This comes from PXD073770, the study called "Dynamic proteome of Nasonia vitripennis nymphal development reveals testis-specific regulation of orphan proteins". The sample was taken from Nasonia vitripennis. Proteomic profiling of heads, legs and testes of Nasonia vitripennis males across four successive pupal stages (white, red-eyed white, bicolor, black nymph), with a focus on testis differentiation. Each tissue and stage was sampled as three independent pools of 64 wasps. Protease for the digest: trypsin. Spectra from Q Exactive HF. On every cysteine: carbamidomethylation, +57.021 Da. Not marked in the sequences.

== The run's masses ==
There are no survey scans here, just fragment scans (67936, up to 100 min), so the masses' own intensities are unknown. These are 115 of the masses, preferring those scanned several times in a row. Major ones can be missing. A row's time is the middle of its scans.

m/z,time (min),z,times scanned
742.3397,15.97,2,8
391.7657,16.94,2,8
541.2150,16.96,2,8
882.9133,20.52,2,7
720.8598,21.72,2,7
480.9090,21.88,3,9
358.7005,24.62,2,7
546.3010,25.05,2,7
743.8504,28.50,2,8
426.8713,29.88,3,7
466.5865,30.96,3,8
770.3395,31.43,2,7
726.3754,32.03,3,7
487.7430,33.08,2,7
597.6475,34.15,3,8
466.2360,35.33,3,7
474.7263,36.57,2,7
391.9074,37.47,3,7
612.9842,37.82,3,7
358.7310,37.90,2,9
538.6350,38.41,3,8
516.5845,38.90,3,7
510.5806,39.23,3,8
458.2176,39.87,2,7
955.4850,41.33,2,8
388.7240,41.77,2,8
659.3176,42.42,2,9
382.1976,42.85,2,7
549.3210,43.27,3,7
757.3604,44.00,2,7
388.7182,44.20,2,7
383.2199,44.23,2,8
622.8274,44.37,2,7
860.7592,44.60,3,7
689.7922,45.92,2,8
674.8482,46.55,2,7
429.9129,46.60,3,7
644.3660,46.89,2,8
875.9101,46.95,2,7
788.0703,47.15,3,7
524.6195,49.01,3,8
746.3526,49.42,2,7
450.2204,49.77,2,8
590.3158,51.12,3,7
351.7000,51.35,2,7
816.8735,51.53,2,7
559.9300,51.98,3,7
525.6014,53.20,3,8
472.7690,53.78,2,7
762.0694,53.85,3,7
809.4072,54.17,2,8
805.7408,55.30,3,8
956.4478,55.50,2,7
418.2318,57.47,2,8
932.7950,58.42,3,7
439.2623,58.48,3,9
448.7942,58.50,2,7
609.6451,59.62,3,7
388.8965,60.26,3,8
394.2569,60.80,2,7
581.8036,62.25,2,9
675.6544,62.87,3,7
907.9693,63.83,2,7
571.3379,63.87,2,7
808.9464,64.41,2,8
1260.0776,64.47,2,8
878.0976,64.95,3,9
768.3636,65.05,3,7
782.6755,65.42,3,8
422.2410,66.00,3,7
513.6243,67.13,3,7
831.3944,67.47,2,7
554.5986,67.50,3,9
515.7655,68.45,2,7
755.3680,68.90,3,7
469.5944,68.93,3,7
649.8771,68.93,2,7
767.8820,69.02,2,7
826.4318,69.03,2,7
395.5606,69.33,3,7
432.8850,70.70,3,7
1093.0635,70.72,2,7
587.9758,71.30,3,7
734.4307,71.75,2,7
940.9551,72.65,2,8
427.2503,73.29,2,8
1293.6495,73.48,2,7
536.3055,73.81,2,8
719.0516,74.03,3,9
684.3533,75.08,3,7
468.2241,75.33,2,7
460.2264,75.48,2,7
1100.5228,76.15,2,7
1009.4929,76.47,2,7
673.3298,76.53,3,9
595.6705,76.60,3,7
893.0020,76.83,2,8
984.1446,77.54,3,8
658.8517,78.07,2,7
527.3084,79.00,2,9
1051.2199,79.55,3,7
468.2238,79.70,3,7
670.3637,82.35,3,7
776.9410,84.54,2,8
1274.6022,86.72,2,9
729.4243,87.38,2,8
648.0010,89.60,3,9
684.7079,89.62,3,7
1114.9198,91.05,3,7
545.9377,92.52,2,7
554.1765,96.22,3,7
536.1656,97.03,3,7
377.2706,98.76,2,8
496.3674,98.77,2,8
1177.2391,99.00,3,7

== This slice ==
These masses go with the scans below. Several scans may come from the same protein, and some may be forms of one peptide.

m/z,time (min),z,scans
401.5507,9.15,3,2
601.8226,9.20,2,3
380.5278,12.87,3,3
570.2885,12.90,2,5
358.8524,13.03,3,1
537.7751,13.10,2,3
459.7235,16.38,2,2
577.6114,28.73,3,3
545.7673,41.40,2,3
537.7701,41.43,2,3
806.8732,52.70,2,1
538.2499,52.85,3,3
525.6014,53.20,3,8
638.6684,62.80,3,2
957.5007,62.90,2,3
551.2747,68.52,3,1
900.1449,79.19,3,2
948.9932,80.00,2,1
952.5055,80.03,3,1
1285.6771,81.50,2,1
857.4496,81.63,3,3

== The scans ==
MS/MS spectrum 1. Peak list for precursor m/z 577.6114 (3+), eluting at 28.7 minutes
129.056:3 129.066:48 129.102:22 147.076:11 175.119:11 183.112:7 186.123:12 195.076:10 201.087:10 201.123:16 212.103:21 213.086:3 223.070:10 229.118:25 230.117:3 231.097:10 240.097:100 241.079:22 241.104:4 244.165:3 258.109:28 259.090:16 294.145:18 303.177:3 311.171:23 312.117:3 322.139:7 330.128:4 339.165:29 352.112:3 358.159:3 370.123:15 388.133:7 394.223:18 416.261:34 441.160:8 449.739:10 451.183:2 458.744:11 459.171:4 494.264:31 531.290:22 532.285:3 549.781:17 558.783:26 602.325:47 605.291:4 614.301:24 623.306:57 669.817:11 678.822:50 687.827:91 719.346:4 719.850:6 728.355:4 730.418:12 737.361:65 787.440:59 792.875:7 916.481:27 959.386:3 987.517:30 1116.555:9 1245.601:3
Identified fragments: y1 = 175.119, internal GK = 186.123, internal EA = 201.087, internal VE-CO = 201.123, internal VE = 229.118, internal EE-CO = 231.097, b2-H2O = 240.097, b2-NH3 = 241.079, b2 = 258.109, internal EE = 259.090, y2 = 303.177, internal EEA-H2O = 312.117, internal EEA = 330.128, b3-H2O = 339.165, internal VEE = 358.159, internal EEE-H2O = 370.123, internal EEE = 388.133, y7++ = 394.223, y3 = 416.261, y8-H2O++ = 449.739, y8++ = 458.744, internal EEEA = 459.171, y9++ = 494.264, y4 = 531.290, y10-H2O++ = 549.781, y10++ = 558.783, y5 = 602.325, y11-H2O++ = 614.301, y11++ = 623.306, y12-H2O++ = 678.822, y12++ = 687.827, y13-H2O++ = 728.355, y6 = 730.418, y13++ = 737.361, y7 = 787.440, y14-NH3++ = 792.875, y8 = 916.481, y9 = 987.517, y10 = 1116.555, y11 = 1245.601
Candidate: EQVEEEAEGKADLQR 99%
From: Myosin heavy chain, muscle (A0A7M7QTN5)

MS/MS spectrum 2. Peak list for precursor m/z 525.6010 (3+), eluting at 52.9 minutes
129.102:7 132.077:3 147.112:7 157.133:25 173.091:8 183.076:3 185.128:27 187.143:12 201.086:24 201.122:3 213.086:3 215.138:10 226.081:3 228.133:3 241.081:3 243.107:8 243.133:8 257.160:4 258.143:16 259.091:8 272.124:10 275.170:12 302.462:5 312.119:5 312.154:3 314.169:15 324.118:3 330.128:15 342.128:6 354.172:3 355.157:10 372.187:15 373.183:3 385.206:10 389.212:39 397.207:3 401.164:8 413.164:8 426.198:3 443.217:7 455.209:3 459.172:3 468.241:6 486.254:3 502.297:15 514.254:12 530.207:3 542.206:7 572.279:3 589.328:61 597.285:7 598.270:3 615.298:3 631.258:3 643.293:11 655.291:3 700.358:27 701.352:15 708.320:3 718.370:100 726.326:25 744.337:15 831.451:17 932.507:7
Identified fragments: y1-H2O = 129.102, y1 = 147.112, a2 = 157.133, internal AE-CO = 173.091, internal AE-H2O = 183.076, b2 = 185.128, internal TI-CO = 187.143, internal AE = 201.086, internal SL = 201.122, internal TI = 215.138, internal LN = 228.133, internal EE-H2O = 241.081, internal NQ = 243.107, internal IE = 243.133, y2-H2O = 257.160, y2-NH3 = 258.143, internal EE = 259.091, internal AEA = 272.124, y2 = 275.170, internal EAE-H2O = 312.119, b3 = 314.169, internal EAE = 330.128, y3-NH3 = 372.187, b4 = 385.206, y3 = 389.212, internal AEAE = 401.164, internal EAEE = 459.172, a5 = 486.254, y4 = 502.297, b5 = 514.254, y5 = 589.328, a6 = 615.298, b6 = 643.293, y6-H2O = 700.358, y6-NH3 = 701.352, y6 = 718.370, b7-H2O = 726.326, b7 = 744.337, y7 = 831.451, y8 = 932.507
Candidate: LAEAEETIESLNQK 99%
From: Myosin heavy chain, muscle (A0A7M7QTN5)

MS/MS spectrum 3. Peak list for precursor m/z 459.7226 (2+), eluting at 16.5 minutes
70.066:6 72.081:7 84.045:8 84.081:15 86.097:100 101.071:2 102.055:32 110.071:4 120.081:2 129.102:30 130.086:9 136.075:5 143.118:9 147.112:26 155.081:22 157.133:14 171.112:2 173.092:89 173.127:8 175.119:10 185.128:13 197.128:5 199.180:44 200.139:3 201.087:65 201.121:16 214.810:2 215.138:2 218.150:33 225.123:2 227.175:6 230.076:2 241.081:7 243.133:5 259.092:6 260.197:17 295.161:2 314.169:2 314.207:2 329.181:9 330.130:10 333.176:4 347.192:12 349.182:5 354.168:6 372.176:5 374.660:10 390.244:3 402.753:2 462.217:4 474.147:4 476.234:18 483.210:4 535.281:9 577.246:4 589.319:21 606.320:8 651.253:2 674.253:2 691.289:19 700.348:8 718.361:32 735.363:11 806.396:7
Identified fragments: imm. E-H2O = 84.045, imm. K-NH3 = 84.081, imm. L/I = 86.097, imm. E = 102.055, y1-H2O = 129.102, y1-NH3 = 130.086, y1 = 147.112, a2 = 173.092, y2-H2O = 200.139, b2 = 201.087, y2-NH3 = 201.121, internal EL-CO = 215.138, y2 = 218.150, internal EL-H2O = 225.123, internal EE-H2O = 241.081, internal EL = 243.133, internal EE = 259.092, y5++ = 295.161, y3-H2O = 329.181, b3 = 330.130, y3 = 347.192, internal EEL-H2O = 354.168, internal EEL = 372.176, y4 = 476.234, y5 = 589.319, y6-H2O = 700.348, y6 = 718.361
Candidate: AEELEEAK 99%
From: Myosin heavy chain, muscle (A0A7M7QTN5)

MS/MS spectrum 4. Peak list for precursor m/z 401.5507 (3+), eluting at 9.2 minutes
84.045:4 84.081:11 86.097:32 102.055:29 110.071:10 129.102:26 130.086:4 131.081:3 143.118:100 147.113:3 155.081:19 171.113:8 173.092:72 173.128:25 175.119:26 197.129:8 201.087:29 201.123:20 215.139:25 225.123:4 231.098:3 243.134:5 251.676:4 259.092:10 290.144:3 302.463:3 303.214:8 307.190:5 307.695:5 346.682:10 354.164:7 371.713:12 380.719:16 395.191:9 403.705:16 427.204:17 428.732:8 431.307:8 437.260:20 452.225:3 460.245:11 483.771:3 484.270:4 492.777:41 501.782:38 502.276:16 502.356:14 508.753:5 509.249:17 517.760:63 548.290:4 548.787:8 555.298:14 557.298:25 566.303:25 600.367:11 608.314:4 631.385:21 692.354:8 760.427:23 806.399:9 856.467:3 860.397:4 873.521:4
Relative to scan 3, this peptide measures about 284.20 Da heavier. Shared peaks include scan 3's b2 and y1. Shifted by that mass, divided by the ion's charge: that scan's y3 to 631.385 (y5 here), y4 to 760.427 (y6 here), y5 to 873.521 (y7 here), y5++ to 437.260 (y7++ here).
Identified fragments: imm. E-H2O = 84.045, imm. K-NH3 = 84.081, imm. L/I = 86.097, imm. E = 102.055, y1-H2O = 129.102, y1-NH3 = 130.086, y1 = 147.113, a2 = 173.092, b2 = 201.087, y4++ = 251.676, y2 = 303.214, y5-H2O++ = 307.190, y6-H2O++ = 371.713, y6++ = 380.719, y3 = 431.307, y7++ = 437.260, y8-H2O++ = 492.777, y8++ = 501.782, y9-H2O++ = 557.298, y9++ = 566.303, y5 = 631.385, y6 = 760.427, y7 = 873.521
Candidate: AEELEEAKRK 99%
From: Myosin heavy chain, muscle (A0A7M7QTN5)

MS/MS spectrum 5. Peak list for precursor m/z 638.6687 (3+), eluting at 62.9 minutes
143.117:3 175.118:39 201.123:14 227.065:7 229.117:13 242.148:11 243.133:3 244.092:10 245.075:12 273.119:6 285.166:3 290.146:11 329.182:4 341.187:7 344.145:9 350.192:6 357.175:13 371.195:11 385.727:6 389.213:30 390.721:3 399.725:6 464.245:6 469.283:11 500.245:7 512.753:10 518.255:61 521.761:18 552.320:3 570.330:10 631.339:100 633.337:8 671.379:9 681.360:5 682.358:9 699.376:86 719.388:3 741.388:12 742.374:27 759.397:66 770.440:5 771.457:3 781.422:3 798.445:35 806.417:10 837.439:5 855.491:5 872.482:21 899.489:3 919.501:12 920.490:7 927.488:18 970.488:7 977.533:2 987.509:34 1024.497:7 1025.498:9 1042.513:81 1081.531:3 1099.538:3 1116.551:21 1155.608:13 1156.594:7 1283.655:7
Identified fragments: y1 = 175.118, internal EV-CO = 201.123, internal ED-H2O = 227.065, internal EV = 229.117, internal LQ = 242.148, internal LE = 243.133, internal ED = 245.075, y2-NH3 = 273.119, b2 = 285.166, y2 = 290.146, b6-H2O++ = 341.187, internal VED = 344.145, b6++ = 350.192, y6-H2O++ = 371.195, y3 = 389.213, b7-H2O++ = 390.721, b7++ = 399.725, b8++ = 464.245, b4 = 469.283, y4-H2O = 500.245, b9-H2O++ = 512.753, y4 = 518.255, b9++ = 521.761, b5-H2O = 552.320, b5 = 570.330, y5 = 631.339, a6 = 671.379, b6-H2O = 681.360, b6 = 699.376, y6-H2O = 741.388, y6-NH3 = 742.374, y6 = 759.397, b7-NH3 = 781.422, b7 = 798.445, y14-H2O++ = 806.417, y7 = 872.482, a8 = 899.489, b8 = 927.488, y8-NH3 = 970.488, y8 = 987.509, b9-H2O = 1024.497, b9-H2O M+1 = 1025.498, b9 = 1042.513, y9 = 1116.551, b11 = 1283.655
Candidate: QRLATEVEDLQLEVDR 99%
From: Myosin heavy chain, muscle (A0A7M7QTN5)
Looks chimeric with: DAGIISGLQVM[+15.9949]R, charge 2, m/z 638.34; its peaks: b3 = 244.092, b4 = 357.175, y6 = 719.388, y8 = 919.501

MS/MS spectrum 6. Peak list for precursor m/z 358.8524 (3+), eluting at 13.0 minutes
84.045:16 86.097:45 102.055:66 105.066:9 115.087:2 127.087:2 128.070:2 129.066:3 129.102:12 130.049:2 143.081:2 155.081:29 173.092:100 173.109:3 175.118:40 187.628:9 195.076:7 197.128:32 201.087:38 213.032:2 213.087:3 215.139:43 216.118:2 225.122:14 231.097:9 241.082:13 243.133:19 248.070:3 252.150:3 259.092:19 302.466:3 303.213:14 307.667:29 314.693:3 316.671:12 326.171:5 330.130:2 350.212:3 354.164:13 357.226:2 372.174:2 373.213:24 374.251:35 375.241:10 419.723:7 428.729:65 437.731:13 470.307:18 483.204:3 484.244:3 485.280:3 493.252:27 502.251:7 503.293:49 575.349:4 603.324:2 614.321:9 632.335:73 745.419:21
Relative to scan 4, the neutral mass is about 128.09 Da lighter. Shared peaks include that scan's b2. Shifted by that mass, divided by the ion's charge: scan 4's y2 to 175.118 (y1 here), y3 to 303.213 (y2 here), y4++ to 187.628 (y3++ here), y5 to 503.293 (y4 here), y6 to 632.335 (y5 here).
Identified fragments: imm. E-H2O = 84.045, imm. L/I = 86.097, imm. E = 102.055, a2 = 173.092, y1 = 175.118, y3++ = 187.628, b2 = 201.087, internal EL-CO = 215.139, internal EL-H2O = 225.122, internal EE-CO = 231.097, internal EE-H2O = 241.082, internal EL = 243.133, y4++ = 252.150, internal EE = 259.092, y2 = 303.213, y5-H2O++ = 307.667, y5++ = 316.671, b3 = 330.130, internal EEL-H2O = 354.164, y3-NH3 = 357.226, internal EEL = 372.174, y6++ = 373.213, y3 = 374.251, y7-H2O++ = 428.729, y7++ = 437.731, y4-H2O = 485.280, y8-H2O++ = 493.252, y8++ = 502.251, y4 = 503.293, y5-H2O = 614.321, y5 = 632.335, y6 = 745.419
Candidate: AEELEEAKR 99%
From: Myosin heavy chain, muscle (A0A7M7QTN5)

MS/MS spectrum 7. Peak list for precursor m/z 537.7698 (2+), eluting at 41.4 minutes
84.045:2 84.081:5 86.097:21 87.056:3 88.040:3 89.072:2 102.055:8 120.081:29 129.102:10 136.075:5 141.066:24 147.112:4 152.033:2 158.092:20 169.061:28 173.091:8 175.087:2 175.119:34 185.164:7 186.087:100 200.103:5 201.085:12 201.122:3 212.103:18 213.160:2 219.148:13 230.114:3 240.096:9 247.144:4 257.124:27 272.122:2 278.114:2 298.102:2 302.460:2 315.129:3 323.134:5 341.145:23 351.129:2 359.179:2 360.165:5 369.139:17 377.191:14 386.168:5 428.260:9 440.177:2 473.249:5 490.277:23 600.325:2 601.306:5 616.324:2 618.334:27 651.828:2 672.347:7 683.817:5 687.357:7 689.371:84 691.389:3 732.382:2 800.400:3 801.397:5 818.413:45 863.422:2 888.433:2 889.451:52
Identified fragments: imm. E-H2O = 84.045, imm. L/I = 86.097, imm. N = 87.056, imm. E = 102.055, a2 = 158.092, b2-NH3 = 169.061, internal AE-CO = 173.091, y1 = 175.119, b2 = 186.087, internal AQ = 200.103, internal AE = 201.085, b3-NH3 = 240.096, b3 = 257.124, internal AEA = 272.122, internal NAE = 315.129, y2-NH3 = 360.165, b4-NH3 = 369.139, y2 = 377.191, b4 = 386.168, b5-NH3 = 440.177, y3-NH3 = 473.249, y3 = 490.277, y4-H2O = 600.325, y4-NH3 = 601.306, y4 = 618.334, y5-NH3 = 672.347, y5 = 689.371, y6-H2O = 800.400, y6 = 818.413, y7 = 889.451
Candidate: ANAEAQLW[+15.9949]R 90%
From: Myosin heavy chain, muscle (A0A7M7QTN5)

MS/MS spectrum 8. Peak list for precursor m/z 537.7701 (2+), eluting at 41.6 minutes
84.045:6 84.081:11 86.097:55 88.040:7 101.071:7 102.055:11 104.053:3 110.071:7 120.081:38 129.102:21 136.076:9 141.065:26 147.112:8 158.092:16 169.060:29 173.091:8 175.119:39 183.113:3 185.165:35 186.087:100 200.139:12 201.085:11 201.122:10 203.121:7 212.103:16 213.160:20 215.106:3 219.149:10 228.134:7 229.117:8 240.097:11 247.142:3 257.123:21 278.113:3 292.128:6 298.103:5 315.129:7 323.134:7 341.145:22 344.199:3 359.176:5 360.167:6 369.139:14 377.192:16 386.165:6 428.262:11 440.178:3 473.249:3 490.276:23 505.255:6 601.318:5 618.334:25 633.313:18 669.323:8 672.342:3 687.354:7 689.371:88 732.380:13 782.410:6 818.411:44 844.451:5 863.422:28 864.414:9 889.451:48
Same precursor as scan 7 and at about the same time. Recurring here: scan 7's b4, y1, y2, y3, y4, y5, y6 and y7.
Identified fragments: imm. E-H2O = 84.045, imm. L/I = 86.097, imm. Q = 101.071, imm. E = 102.055, a2 = 158.092, b2-NH3 = 169.060, internal AE-CO = 173.091, y1 = 175.119, b2 = 186.087, internal AE = 201.085, b3-NH3 = 240.097, b3 = 257.123, internal NAE = 315.129, y2-NH3 = 360.167, b4-NH3 = 369.139, y2 = 377.192, b4 = 386.165, b5-NH3 = 440.178, y3-NH3 = 473.249, y3 = 490.276, y4 = 618.334, y5-NH3 = 672.342, y5 = 689.371, y6 = 818.411, y7 = 889.451
Candidate: ANAEAQLW[+15.9949]R 90%
From: Myosin heavy chain, muscle (A0A7M7QTN5)

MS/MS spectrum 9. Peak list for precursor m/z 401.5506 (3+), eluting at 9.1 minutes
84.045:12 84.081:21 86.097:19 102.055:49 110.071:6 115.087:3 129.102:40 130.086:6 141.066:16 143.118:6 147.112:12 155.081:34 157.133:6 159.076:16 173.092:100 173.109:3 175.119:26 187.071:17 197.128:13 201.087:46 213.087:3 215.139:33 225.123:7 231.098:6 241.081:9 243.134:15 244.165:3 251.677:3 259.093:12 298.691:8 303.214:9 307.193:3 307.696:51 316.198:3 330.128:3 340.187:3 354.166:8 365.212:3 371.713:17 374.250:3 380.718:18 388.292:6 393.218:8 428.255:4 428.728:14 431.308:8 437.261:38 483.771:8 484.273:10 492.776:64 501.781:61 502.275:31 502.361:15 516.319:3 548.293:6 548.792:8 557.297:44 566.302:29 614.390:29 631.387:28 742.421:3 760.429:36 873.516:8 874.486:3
The same precursor as scan 4 and at about the same time. Recurring here: scan 4's y4++, y5, y6, y6++, y7, y7++, y8++ and y9++.
Identified fragments: imm. E-H2O = 84.045, imm. K-NH3 = 84.081, imm. L/I = 86.097, imm. E = 102.055, y1-H2O = 129.102, y1-NH3 = 130.086, y1 = 147.112, a2 = 173.092, b2 = 201.087, internal EL-CO = 215.139, internal EL-H2O = 225.123, internal EE-CO = 231.098, internal EE-H2O = 241.081, internal EL = 243.134, y4++ = 251.677, internal EE = 259.093, y2 = 303.214, y5-H2O++ = 307.193, y5++ = 316.198, b3 = 330.128, y6-H2O++ = 371.713, y6++ = 380.718, y7-H2O++ = 428.255, y3 = 431.308, y7++ = 437.261, y8-H2O++ = 492.776, y8++ = 501.781, y9-H2O++ = 557.297, y9++ = 566.302, y5 = 631.387, y6-H2O = 742.421, y6 = 760.429, y7 = 873.516
Candidate: AEELEEAKRK 99%
From: Myosin heavy chain, muscle (A0A7M7QTN5)

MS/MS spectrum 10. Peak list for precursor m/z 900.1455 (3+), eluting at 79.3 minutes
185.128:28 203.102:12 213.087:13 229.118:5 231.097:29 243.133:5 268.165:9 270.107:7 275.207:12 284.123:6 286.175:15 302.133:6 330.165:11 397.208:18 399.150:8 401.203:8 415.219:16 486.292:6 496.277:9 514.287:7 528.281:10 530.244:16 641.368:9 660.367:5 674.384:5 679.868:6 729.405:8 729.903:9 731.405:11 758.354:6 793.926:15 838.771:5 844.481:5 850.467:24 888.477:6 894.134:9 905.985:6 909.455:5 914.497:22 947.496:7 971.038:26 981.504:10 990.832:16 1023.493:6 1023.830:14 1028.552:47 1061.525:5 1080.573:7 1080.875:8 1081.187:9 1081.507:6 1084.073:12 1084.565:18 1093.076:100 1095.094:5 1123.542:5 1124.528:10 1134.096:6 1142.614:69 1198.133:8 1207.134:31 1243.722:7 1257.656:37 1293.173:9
Identified fragments: b2 = 185.128, internal TE-CO = 203.102, internal TE-H2O = 213.087, internal EV = 229.118, internal TE = 231.097, internal LE = 243.133, b3-H2O = 268.165, y2 = 275.207, internal ATE-H2O = 284.123, b3 = 286.175, internal ATE = 302.133, internal TEV = 330.165, b4-H2O = 397.208, internal ATEV = 401.203, b4 = 415.219, a5 = 486.292, b5-H2O = 496.277, b5 = 514.287, y6 = 660.367, y13++ = 679.868, y14++ = 729.405, y14++ M+1 = 729.903, y7 = 731.405, b7 = 758.354, y15++ = 793.926, y23+++ = 838.771, y8 = 844.481, y16++ = 850.467, precursor-H2O+++ = 894.134, y17-NH3++ = 905.985, y17++ = 914.497, y18++ = 971.038, y19++ = 1028.552, y20-H2O++ = 1084.073, y20-NH3++ = 1084.565, y20++ = 1093.076, y21-NH3++ = 1134.096, y21++ = 1142.614, y22-H2O++ = 1198.133, y22++ = 1207.134, y12 = 1243.722, y23++ = 1257.656, y24++ = 1293.173
Candidate: LATEVEDLQLEVDRATAIANAAEKK 99%
From: Myosin heavy chain, muscle (A0A7M7QTN5)

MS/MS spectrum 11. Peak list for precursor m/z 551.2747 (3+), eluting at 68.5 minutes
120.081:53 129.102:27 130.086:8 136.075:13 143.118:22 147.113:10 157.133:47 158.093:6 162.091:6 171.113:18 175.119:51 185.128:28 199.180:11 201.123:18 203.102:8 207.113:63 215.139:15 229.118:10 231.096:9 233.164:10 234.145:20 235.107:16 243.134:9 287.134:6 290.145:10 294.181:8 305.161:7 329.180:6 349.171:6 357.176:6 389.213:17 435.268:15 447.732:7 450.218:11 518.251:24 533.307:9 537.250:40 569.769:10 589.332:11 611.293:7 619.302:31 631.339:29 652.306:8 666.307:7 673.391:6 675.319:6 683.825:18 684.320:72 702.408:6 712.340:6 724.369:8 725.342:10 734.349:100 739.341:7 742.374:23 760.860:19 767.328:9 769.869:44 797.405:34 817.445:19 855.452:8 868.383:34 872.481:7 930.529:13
Compared with scan 5, this peptide measures about 262.18 Da lighter. Recurring here: scan 5's y1, y2, y3, y4, y5 and y7.
Identified fragments: a2 = 157.133, y1-NH3 = 158.093, y1 = 175.119, b2 = 185.128, internal EV-CO = 201.123, internal TE-CO = 203.102, internal LE-CO = 215.139, internal EV = 229.118, internal TE = 231.096, internal LE = 243.134, y2 = 290.145, y3 = 389.213, y4 = 518.251, y9++ = 569.769, y10++ = 619.302, y5 = 631.339, y11++ = 683.825, y12-H2O++ = 725.342, y12++ = 734.349, y6-NH3 = 742.374, y13-H2O++ = 760.860, y13++ = 769.869, y7-NH3 = 855.452, y7 = 872.481
Candidate: LATEVEDLQLEVDR with a sodium ion in place of a proton (+21.982 Da) (unlocalised) 90%
From: Myosin heavy chain, muscle (A0A7M7QTN5)

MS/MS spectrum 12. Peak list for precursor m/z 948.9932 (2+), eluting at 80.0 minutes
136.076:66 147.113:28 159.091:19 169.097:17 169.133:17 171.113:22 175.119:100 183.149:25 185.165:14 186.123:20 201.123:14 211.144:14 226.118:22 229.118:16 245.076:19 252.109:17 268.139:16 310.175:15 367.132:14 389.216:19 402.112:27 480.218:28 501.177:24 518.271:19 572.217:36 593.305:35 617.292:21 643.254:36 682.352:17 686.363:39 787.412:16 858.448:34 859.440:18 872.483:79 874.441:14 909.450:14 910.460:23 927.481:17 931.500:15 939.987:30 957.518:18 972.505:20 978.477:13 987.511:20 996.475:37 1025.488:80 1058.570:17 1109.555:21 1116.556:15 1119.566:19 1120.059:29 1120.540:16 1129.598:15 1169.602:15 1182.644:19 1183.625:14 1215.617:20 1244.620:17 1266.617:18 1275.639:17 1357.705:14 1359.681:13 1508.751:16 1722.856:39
Compared with scan 5, this peptide measures about 17.01 Da lighter. The peaks in common include that scan's y1, y3, y7, y8 and y9. Moved by the same mass: that scan's b6 to 682.352, b8 to 910.460, b9 to 1025.488, b11 to 1266.617.
Identified fragments: y1 = 175.119, b2 = 268.139, y3 = 389.216, b6 = 682.352, y7 = 872.483, b8 = 910.460, precursor-H2O++ = 939.987, y8 = 987.511, b9 = 1025.488, y9 = 1116.556, y10 = 1215.617, b11 = 1266.617, b13 = 1508.751, b15 = 1722.856
Candidate: [-17.0265]-QRLATEVEDLQLEVDR 90%
From: Myosin heavy chain, muscle (A0A7M7QTN5)

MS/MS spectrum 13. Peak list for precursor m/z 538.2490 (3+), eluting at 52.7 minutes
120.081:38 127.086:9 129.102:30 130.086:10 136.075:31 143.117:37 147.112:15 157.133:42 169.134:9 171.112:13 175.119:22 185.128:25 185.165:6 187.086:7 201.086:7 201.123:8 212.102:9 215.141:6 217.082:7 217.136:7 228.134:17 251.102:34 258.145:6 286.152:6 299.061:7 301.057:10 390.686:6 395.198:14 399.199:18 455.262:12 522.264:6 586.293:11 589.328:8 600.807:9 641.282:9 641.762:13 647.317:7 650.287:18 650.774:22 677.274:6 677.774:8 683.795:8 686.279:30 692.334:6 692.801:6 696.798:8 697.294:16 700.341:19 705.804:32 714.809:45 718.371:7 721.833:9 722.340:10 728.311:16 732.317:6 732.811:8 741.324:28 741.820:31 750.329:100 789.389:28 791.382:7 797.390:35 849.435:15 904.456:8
Identified fragments: y1-H2O = 129.102, y1-NH3 = 130.086, y1 = 147.112, a2 = 157.133, b2 = 185.128, y2-NH3 = 258.145, y5 = 589.328, y11-H2O++ = 641.282, y11++ = 650.287, y12-H2O++ = 705.804, y12++ = 714.809, y6 = 718.371, y13-H2O++ = 741.324, y13-NH3++ = 741.820, y13++ = 750.329
Candidate: LAEAEETIESLNQK with a calcium ion in place of two protons (+37.947 Da); the site is not settled 40%
From: Myosin heavy chain, muscle (A0A7M7QTN5), if the peptide is right

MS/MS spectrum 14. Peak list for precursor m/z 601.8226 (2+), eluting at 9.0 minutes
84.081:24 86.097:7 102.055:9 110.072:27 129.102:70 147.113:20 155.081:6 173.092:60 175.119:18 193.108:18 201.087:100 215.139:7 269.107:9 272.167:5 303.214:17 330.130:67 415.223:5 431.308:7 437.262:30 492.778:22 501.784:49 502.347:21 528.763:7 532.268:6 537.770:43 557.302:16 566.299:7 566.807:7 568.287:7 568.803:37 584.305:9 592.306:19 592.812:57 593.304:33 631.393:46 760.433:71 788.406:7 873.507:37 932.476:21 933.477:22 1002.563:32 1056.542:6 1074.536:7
The same neutral mass as scan 4, at another charge and at about the same time. The peaks in common include scan 4's y2, y3, y5, y6, y7, y7++, y8++ and y9++.
Identified fragments: imm. K-NH3 = 84.081, imm. L/I = 86.097, imm. E = 102.055, y1-H2O = 129.102, y1 = 147.113, a2 = 173.092, b2 = 201.087, y2 = 303.214, b3 = 330.130, y3 = 431.308, y7++ = 437.262, y8-H2O++ = 492.778, y8++ = 501.784, y4 = 502.347, b9++ = 528.763, y9-H2O++ = 557.302, y9++ = 566.299, precursor-H2O++ = 592.812, precursor-NH3++ = 593.304, y5 = 631.393, y6 = 760.433, y7 = 873.507, y8 = 1002.563, b9 = 1056.542
Candidate: AEELEEAKRK 99%
From: Myosin heavy chain, muscle (A0A7M7QTN5)

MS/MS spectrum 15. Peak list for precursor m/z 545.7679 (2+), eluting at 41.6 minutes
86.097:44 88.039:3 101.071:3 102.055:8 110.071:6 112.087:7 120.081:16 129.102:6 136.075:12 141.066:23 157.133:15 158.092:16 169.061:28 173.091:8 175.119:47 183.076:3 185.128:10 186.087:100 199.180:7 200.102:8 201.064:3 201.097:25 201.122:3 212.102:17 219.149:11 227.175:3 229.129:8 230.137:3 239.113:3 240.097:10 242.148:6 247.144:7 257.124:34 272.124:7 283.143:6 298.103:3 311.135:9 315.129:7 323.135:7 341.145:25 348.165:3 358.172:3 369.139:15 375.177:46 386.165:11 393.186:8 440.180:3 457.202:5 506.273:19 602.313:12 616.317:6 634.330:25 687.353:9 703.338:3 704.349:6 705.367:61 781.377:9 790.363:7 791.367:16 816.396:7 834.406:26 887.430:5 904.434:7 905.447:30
Against scan 8, the neutral mass is about 16.00 Da heavier. The peaks in common include that scan's b2, b3, b4 and y1. Moved by the same mass: scan 8's y2 to 393.186, y3 to 506.273, y4 to 634.330, y5 to 705.367, y6 to 834.406.
Identified fragments: imm. L/I = 86.097, imm. Q = 101.071, imm. E = 102.055, imm. R-NH3 = 112.087, a2 = 158.092, b2-NH3 = 169.061, y1 = 175.119, b2 = 186.087, internal AQ = 200.102, a3 = 229.129, b3-H2O = 239.113, b3-NH3 = 240.097, internal QL = 242.148, b3 = 257.124, internal AEA = 272.124, internal NAE = 315.129, a4 = 358.172, b4-NH3 = 369.139, y2-H2O = 375.177, b4 = 386.165, y2 = 393.186, b5-NH3 = 440.180, b5 = 457.202, y3 = 506.273, y4-H2O = 616.317, y4 = 634.330, y5 = 705.367, y6-H2O = 816.396, y6 = 834.406, y7-H2O = 887.430, y7 = 905.447
Candidate: ANAEAQLW[+31.9898]R 90%
From: Myosin heavy chain, muscle (A0A7M7QTN5)

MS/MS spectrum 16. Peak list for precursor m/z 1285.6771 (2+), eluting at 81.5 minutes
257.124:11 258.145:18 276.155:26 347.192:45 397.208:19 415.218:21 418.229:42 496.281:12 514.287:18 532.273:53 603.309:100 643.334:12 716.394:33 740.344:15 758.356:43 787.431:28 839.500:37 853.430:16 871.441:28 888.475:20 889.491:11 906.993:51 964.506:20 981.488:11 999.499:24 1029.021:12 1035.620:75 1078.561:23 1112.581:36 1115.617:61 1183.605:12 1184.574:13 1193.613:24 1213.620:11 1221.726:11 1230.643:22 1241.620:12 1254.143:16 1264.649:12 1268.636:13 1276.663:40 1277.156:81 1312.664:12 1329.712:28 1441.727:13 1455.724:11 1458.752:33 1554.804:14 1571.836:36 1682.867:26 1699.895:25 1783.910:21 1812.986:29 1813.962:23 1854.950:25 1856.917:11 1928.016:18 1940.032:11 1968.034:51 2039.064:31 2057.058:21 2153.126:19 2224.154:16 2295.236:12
Compared with scan 10, the neutral mass is about 128.08 Da lighter. Recurring here: that scan's b4, b5 and b7. Moved by the same mass, divided by the ion's charge: scan 10's y8 to 716.394 (y7 here), y18++ to 906.993 (y17++ here), y19++ to 964.506 (y18++ here), y20++ to 1029.021 (y19++ here), y21++ to 1078.561 (y20++ here).
Identified fragments: internal ANA = 257.124, y2-H2O = 258.145, y2 = 276.155, y3 = 347.192, b4-H2O = 397.208, b4 = 415.218, y4 = 418.229, b5-H2O = 496.281, b5 = 514.287, y5 = 532.273, y6 = 603.309, b6 = 643.334, y7 = 716.394, b7-H2O = 740.344, b7 = 758.356, y8 = 787.431, b8-H2O = 853.430, b8 = 871.441, y9 = 888.475, y17++ = 906.993, y18++ = 964.506, b9-H2O = 981.488, b9 = 999.499, y19++ = 1029.021, y20++ = 1078.561, b10 = 1112.581, y11 = 1115.617, y22++ = 1193.613, y12-NH3 = 1213.620, y12 = 1230.643, b11 = 1241.620, precursor-H2O++ = 1276.663, precursor-NH3++ = 1277.156, y13 = 1329.712, y14-NH3 = 1441.727, b13 = 1455.724, y14 = 1458.752, y15-NH3 = 1554.804, y15 = 1571.836, b15 = 1682.867, y16 = 1699.895, b16 = 1783.910, y17 = 1812.986, b17 = 1854.950, y18 = 1928.016, a18 = 1940.032, b18 = 1968.034, b19 = 2039.064, y19 = 2057.058, b20 = 2153.126, b21 = 2224.154
Candidate: LATEVEDLQLEVDRATAIANAAEK 90%
From: Myosin heavy chain, muscle (A0A7M7QTN5)

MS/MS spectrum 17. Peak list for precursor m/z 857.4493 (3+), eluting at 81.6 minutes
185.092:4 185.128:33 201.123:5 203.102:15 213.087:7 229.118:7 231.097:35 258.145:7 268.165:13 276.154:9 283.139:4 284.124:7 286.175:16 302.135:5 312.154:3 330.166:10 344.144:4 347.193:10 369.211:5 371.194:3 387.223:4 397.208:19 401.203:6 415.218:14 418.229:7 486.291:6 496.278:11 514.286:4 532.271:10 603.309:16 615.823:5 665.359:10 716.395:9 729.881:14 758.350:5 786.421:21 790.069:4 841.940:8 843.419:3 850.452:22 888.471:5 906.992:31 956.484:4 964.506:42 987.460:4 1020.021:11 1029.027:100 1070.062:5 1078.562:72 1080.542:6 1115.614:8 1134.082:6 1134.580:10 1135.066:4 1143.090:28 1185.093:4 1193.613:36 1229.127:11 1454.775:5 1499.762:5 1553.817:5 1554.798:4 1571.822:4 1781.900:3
Same neutral mass as scan 16, at another charge and at about the same time. Recurring here: that scan's y9, y11, y15, y17++, y18++, y19++, y20++ and y22++.
Identified fragments: b2 = 185.128, internal EV-CO = 201.123, internal TE-CO = 203.102, internal TE-H2O = 213.087, internal EV = 229.118, internal TE = 231.097, y2-H2O = 258.145, b3-H2O = 268.165, y2 = 276.154, internal ATE-H2O = 284.124, b3 = 286.175, internal ATE = 302.135, y3-NH3 = 330.166, internal VED = 344.144, y3 = 347.193, internal QLE = 371.194, a4 = 387.223, b4-H2O = 397.208, y4-NH3 = 401.203, b4 = 415.218, y4 = 418.229, a5 = 486.291, b5-H2O = 496.278, b5 = 514.286, y5 = 532.271, y6 = 603.309, y12++ = 615.823, y13++ = 665.359, y7 = 716.395, y14++ = 729.881, b7 = 758.350, y15++ = 786.421, b15++ = 841.940, y16++ = 850.452, y9 = 888.471, y17++ = 906.992, y18++ = 964.506, y19++ = 1029.027, y20++ = 1078.562, y11 = 1115.614, y21-H2O++ = 1134.082, y21-NH3++ = 1134.580, y21++ = 1143.090, y22-NH3++ = 1185.093, y22++ = 1193.613, y23++ = 1229.127, y15-H2O = 1553.817, y15-NH3 = 1554.798, y15 = 1571.822
Candidate: LATEVEDLQLEVDRATAIANAAEK 99%
From: Myosin heavy chain, muscle (A0A7M7QTN5)

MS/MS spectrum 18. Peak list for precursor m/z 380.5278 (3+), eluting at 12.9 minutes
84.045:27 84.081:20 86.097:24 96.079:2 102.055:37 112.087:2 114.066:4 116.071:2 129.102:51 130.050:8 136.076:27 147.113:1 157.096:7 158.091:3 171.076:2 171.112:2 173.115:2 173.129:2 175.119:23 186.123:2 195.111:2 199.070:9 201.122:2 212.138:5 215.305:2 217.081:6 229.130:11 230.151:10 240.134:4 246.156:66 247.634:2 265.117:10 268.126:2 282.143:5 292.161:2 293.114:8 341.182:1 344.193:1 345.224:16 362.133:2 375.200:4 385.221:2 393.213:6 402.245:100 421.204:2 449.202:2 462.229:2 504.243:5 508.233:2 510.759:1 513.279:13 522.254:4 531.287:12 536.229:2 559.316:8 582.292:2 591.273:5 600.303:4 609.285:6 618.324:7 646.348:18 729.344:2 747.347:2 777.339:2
Identified fragments: imm. E-H2O = 84.045, imm. K-NH3 = 84.081, imm. E = 102.055, imm. R-NH3 = 112.087, internal GV-CO = 129.102, imm. Y = 136.076, internal GV = 157.096, y1-NH3 = 158.091, internal VA = 171.112, y3++ = 173.115, y1 = 175.119, internal ES-H2O = 199.070, b2-H2O = 212.138, internal ES = 217.081, y2-NH3 = 229.130, b2 = 230.151, y2 = 246.156, internal YE-CO = 265.117, internal YE = 293.114, y3 = 345.224, b3-H2O = 375.200, y4-NH3 = 385.221, b3 = 393.213, y4 = 402.245, b4-H2O = 504.243, y9-H2O++ = 510.759, y5-H2O = 513.279, b4 = 522.254, y5 = 531.287, b5-H2O = 591.273, y6-H2O = 600.303, b5 = 609.285, y6 = 618.324, y7-H2O = 729.344, b7-H2O = 777.339
Candidate: TKYESEGVAR 95%
From: Myosin heavy chain, muscle (A0A7M7QTN5)

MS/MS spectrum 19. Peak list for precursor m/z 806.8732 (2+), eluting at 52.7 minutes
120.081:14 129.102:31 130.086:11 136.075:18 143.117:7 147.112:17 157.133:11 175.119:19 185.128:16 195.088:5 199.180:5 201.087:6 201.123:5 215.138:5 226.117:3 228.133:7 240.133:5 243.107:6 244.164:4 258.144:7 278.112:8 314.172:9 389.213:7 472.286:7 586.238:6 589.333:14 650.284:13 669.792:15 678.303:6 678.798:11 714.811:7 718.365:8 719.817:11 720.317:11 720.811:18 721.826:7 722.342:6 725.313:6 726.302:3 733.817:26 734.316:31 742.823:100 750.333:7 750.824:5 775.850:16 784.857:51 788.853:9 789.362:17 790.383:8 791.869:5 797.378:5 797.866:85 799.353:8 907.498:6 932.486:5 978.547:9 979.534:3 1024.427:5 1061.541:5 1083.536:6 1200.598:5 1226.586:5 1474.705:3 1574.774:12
Relative to scan 2, this peptide measures about 37.95 Da heavier. Recurring here: that scan's b2, b3, y1, y3, y5 and y6.
Identified fragments: y1-H2O = 129.102, y1-NH3 = 130.086, y1 = 147.112, a2 = 157.133, b2 = 185.128, y2-NH3 = 258.144, b3 = 314.172, y3 = 389.213, y5 = 589.333, y11++ = 650.284, y12++ = 714.811, y6 = 718.365, y13++ = 750.333, precursor-H2O++ = 797.866, b9 = 1024.427, y9 = 1061.541
Candidate: LAEAEETIESLNQK with a calcium ion in place of two protons (+37.947 Da); the site is not settled 90%
From: Myosin heavy chain, muscle (A0A7M7QTN5)

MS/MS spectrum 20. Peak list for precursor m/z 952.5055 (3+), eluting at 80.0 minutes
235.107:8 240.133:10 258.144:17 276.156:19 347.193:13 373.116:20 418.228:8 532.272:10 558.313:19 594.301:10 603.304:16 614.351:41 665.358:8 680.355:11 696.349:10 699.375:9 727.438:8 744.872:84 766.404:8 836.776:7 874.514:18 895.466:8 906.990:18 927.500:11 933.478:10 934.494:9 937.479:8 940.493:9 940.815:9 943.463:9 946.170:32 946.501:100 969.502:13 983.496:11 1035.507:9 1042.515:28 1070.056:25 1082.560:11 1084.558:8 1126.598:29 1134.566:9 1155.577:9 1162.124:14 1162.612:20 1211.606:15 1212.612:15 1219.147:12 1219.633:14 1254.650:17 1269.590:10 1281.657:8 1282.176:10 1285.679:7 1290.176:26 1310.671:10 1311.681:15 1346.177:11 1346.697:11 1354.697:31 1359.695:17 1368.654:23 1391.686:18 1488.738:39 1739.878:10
Identified fragments: y2-H2O = 258.144, y2 = 276.156, y3 = 347.193, y4 = 418.228, y5 = 532.272, y11++ = 558.313, y6 = 603.304, y13++ = 665.358, b6 = 699.375, y17++ = 906.990, b8 = 927.500, precursor-H2O+++ = 946.170, precursor-NH3+++ = 946.501, b9 = 1042.515, b19++ = 1070.056, b20++ = 1126.598, y21-NH3++ = 1134.566, b21++ = 1162.124, y12-H2O = 1212.612, b22++ = 1219.147, b23++ = 1254.650, b24-NH3++ = 1281.657, y24++ = 1285.679, b24++ = 1290.176, y13-H2O = 1311.681, b25-NH3++ = 1346.177, b25++ = 1354.697, b15 = 1739.878
Candidate: QRLATEVEDLQLEVDRATAIANAAEK at M+1 99%
From: Myosin heavy chain, muscle (A0A7M7QTN5)

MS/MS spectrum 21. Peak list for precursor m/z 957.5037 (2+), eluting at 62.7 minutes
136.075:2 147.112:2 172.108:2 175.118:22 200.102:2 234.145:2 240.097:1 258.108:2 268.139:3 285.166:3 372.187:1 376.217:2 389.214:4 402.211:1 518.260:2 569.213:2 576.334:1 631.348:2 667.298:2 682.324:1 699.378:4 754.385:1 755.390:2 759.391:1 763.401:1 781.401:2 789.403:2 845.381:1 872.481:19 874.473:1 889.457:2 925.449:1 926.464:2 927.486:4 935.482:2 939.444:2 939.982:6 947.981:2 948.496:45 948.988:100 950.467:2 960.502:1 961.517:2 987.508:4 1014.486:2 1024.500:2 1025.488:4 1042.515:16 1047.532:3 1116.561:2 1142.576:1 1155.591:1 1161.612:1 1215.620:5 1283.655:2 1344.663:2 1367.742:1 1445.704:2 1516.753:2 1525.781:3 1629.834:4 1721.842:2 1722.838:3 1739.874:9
The same neutral mass as scan 5, in a different charge state and at about the same time. Shared peaks include scan 5's y1, y3, y4, y5, y6, y7, y8 and y9.
Identified fragments: y1 = 175.118, b2-NH3 = 268.139, b2 = 285.166, y3-NH3 = 372.187, y3 = 389.214, y4 = 518.260, y5 = 631.348, b6 = 699.378, b13-H2O++ = 754.385, y6 = 759.391, b13++ = 763.401, y7 = 872.481, b8 = 927.486, precursor-H2O++ = 948.496, precursor-NH3++ = 948.988, y8 = 987.508, b9-H2O = 1024.500, b9-NH3 = 1025.488, b9 = 1042.515, y9 = 1116.561, b10 = 1155.591, y10 = 1215.620, b11 = 1283.655, y11 = 1344.663, y12 = 1445.704, y13 = 1516.753, b13 = 1525.781, y14 = 1629.834, b15-NH3 = 1722.838, b15 = 1739.874
Candidate: QRLATEVEDLQLEVDR 99%
From: Myosin heavy chain, muscle (A0A7M7QTN5)

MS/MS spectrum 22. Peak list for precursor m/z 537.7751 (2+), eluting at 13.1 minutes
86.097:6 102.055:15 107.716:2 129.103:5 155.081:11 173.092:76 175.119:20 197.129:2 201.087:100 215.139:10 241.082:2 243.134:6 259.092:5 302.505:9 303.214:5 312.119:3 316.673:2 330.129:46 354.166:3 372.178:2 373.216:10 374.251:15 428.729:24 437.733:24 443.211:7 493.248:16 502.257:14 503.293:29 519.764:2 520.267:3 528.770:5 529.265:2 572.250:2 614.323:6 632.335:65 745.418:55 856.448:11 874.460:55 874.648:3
Same neutral mass as scan 6, in a different charge state and at about the same time. Shared peaks include that scan's y3, y4, y5, y5++, y6, y6++, y7++ and y8++.
Identified fragments: imm. L/I = 86.097, imm. E = 102.055, a2 = 173.092, y1 = 175.119, b2 = 201.087, internal EL-CO = 215.139, internal EE-H2O = 241.082, internal EL = 243.134, internal EE = 259.092, y2 = 303.214, b3-H2O = 312.119, y5++ = 316.673, b3 = 330.129, internal EEL-H2O = 354.166, internal EEL = 372.178, y6++ = 373.216, y3 = 374.251, y7-H2O++ = 428.729, y7++ = 437.733, b4 = 443.211, y8-H2O++ = 493.248, y8++ = 502.257, y4 = 503.293, precursor-H2O++ = 528.770, precursor-NH3++ = 529.265, b5 = 572.250, y5-H2O = 614.323, y5 = 632.335, y6 = 745.418, y7-H2O = 856.448, y7 = 874.460
Candidate: AEELEEAKR 99%
From: Myosin heavy chain, muscle (A0A7M7QTN5)

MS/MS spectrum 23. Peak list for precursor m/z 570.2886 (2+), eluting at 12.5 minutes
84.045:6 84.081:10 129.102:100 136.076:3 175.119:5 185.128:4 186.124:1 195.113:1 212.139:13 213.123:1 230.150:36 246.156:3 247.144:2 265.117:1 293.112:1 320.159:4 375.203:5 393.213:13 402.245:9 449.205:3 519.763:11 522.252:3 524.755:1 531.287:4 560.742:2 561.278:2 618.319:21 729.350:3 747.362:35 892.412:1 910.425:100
Same neutral mass as scan 18, in a different charge state and at about the same time. The peaks in common include that scan's b2, b3, b4, y1, y2, y4, y5 and y6.
Identified fragments: imm. E-H2O = 84.045, imm. K-NH3 = 84.081, imm. Y = 136.076, y1 = 175.119, b2-H2O = 212.139, b2-NH3 = 213.123, b2 = 230.150, y2 = 246.156, internal YE-CO = 265.117, internal YE = 293.112, b3-H2O = 375.203, b3 = 393.213, y4 = 402.245, y9++ = 519.763, b4 = 522.252, y5 = 531.287, precursor-H2O++ = 561.278, y6 = 618.319, y7-H2O = 729.350, y7 = 747.362, y8-H2O = 892.412, y8 = 910.425
Candidate: TKYESEGVAR 99%
From: Myosin heavy chain, muscle (A0A7M7QTN5)

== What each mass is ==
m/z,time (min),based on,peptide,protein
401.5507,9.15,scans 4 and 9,AEELEEAKRK,"Myosin heavy chain, muscle (A0A7M7QTN5)"
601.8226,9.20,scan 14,AEELEEAKRK,"Myosin heavy chain, muscle (A0A7M7QTN5)"
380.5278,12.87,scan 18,TKYESEGVAR,"Myosin heavy chain, muscle (A0A7M7QTN5)"
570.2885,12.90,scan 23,TKYESEGVAR,"Myosin heavy chain, muscle (A0A7M7QTN5)"
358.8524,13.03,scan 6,AEELEEAKR,"Myosin heavy chain, muscle (A0A7M7QTN5)"
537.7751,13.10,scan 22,AEELEEAKR,"Myosin heavy chain, muscle (A0A7M7QTN5)"
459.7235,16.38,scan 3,AEELEEAK,"Myosin heavy chain, muscle (A0A7M7QTN5)"
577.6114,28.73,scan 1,EQVEEEAEGKADLQR,"Myosin heavy chain, muscle (A0A7M7QTN5)"
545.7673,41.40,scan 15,ANAEAQLW[+31.9898]R,"Myosin heavy chain, muscle (A0A7M7QTN5)"
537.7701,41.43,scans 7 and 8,ANAEAQLW[+15.9949]R,"Myosin heavy chain, muscle (A0A7M7QTN5)"
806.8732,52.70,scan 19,LAEAEETIESLNQK + a calcium ion in place of two protons (+37.947 Da) (site open),"Myosin heavy chain, muscle (A0A7M7QTN5)"
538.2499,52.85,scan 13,LAEAEETIESLNQK with a calcium ion in place of two protons (+37.947 Da) (unlocalised) (only a guess),"Myosin heavy chain, muscle (A0A7M7QTN5), if the peptide is right"
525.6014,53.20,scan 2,LAEAEETIESLNQK,"Myosin heavy chain, muscle (A0A7M7QTN5)"
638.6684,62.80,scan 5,QRLATEVEDLQLEVDR,"Myosin heavy chain, muscle (A0A7M7QTN5)"
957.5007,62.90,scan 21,QRLATEVEDLQLEVDR,"Myosin heavy chain, muscle (A0A7M7QTN5)"
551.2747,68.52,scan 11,LATEVEDLQLEVDR with a sodium ion in place of a proton (+21.982 Da) (unlocalised),"Myosin heavy chain, muscle (A0A7M7QTN5)"
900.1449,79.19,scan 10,LATEVEDLQLEVDRATAIANAAEKK,"Myosin heavy chain, muscle (A0A7M7QTN5)"
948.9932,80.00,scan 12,[-17.0265]-QRLATEVEDLQLEVDR,"Myosin heavy chain, muscle (A0A7M7QTN5)"
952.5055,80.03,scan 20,QRLATEVEDLQLEVDRATAIANAAEK at M+1,"Myosin heavy chain, muscle (A0A7M7QTN5)"
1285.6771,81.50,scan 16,LATEVEDLQLEVDRATAIANAAEK,"Myosin heavy chain, muscle (A0A7M7QTN5)"
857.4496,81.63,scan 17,LATEVEDLQLEVDRATAIANAAEK,"Myosin heavy chain, muscle (A0A7M7QTN5)"

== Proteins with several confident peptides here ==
- Scans 1, 2, 3, 4, 5, 6, 7, 8, 9, 10, 11, 12, 14, 15, 16, 17, 18, 19, 20, 21, 22 and 23: 12 peptides of Myosin heavy chain, muscle (A0A7M7QTN5). These scans cover residues 1347-1361, 1366-1394, 1399-1412 and 1421-1447 of its 1965 residues. Scan 13 may belong here too.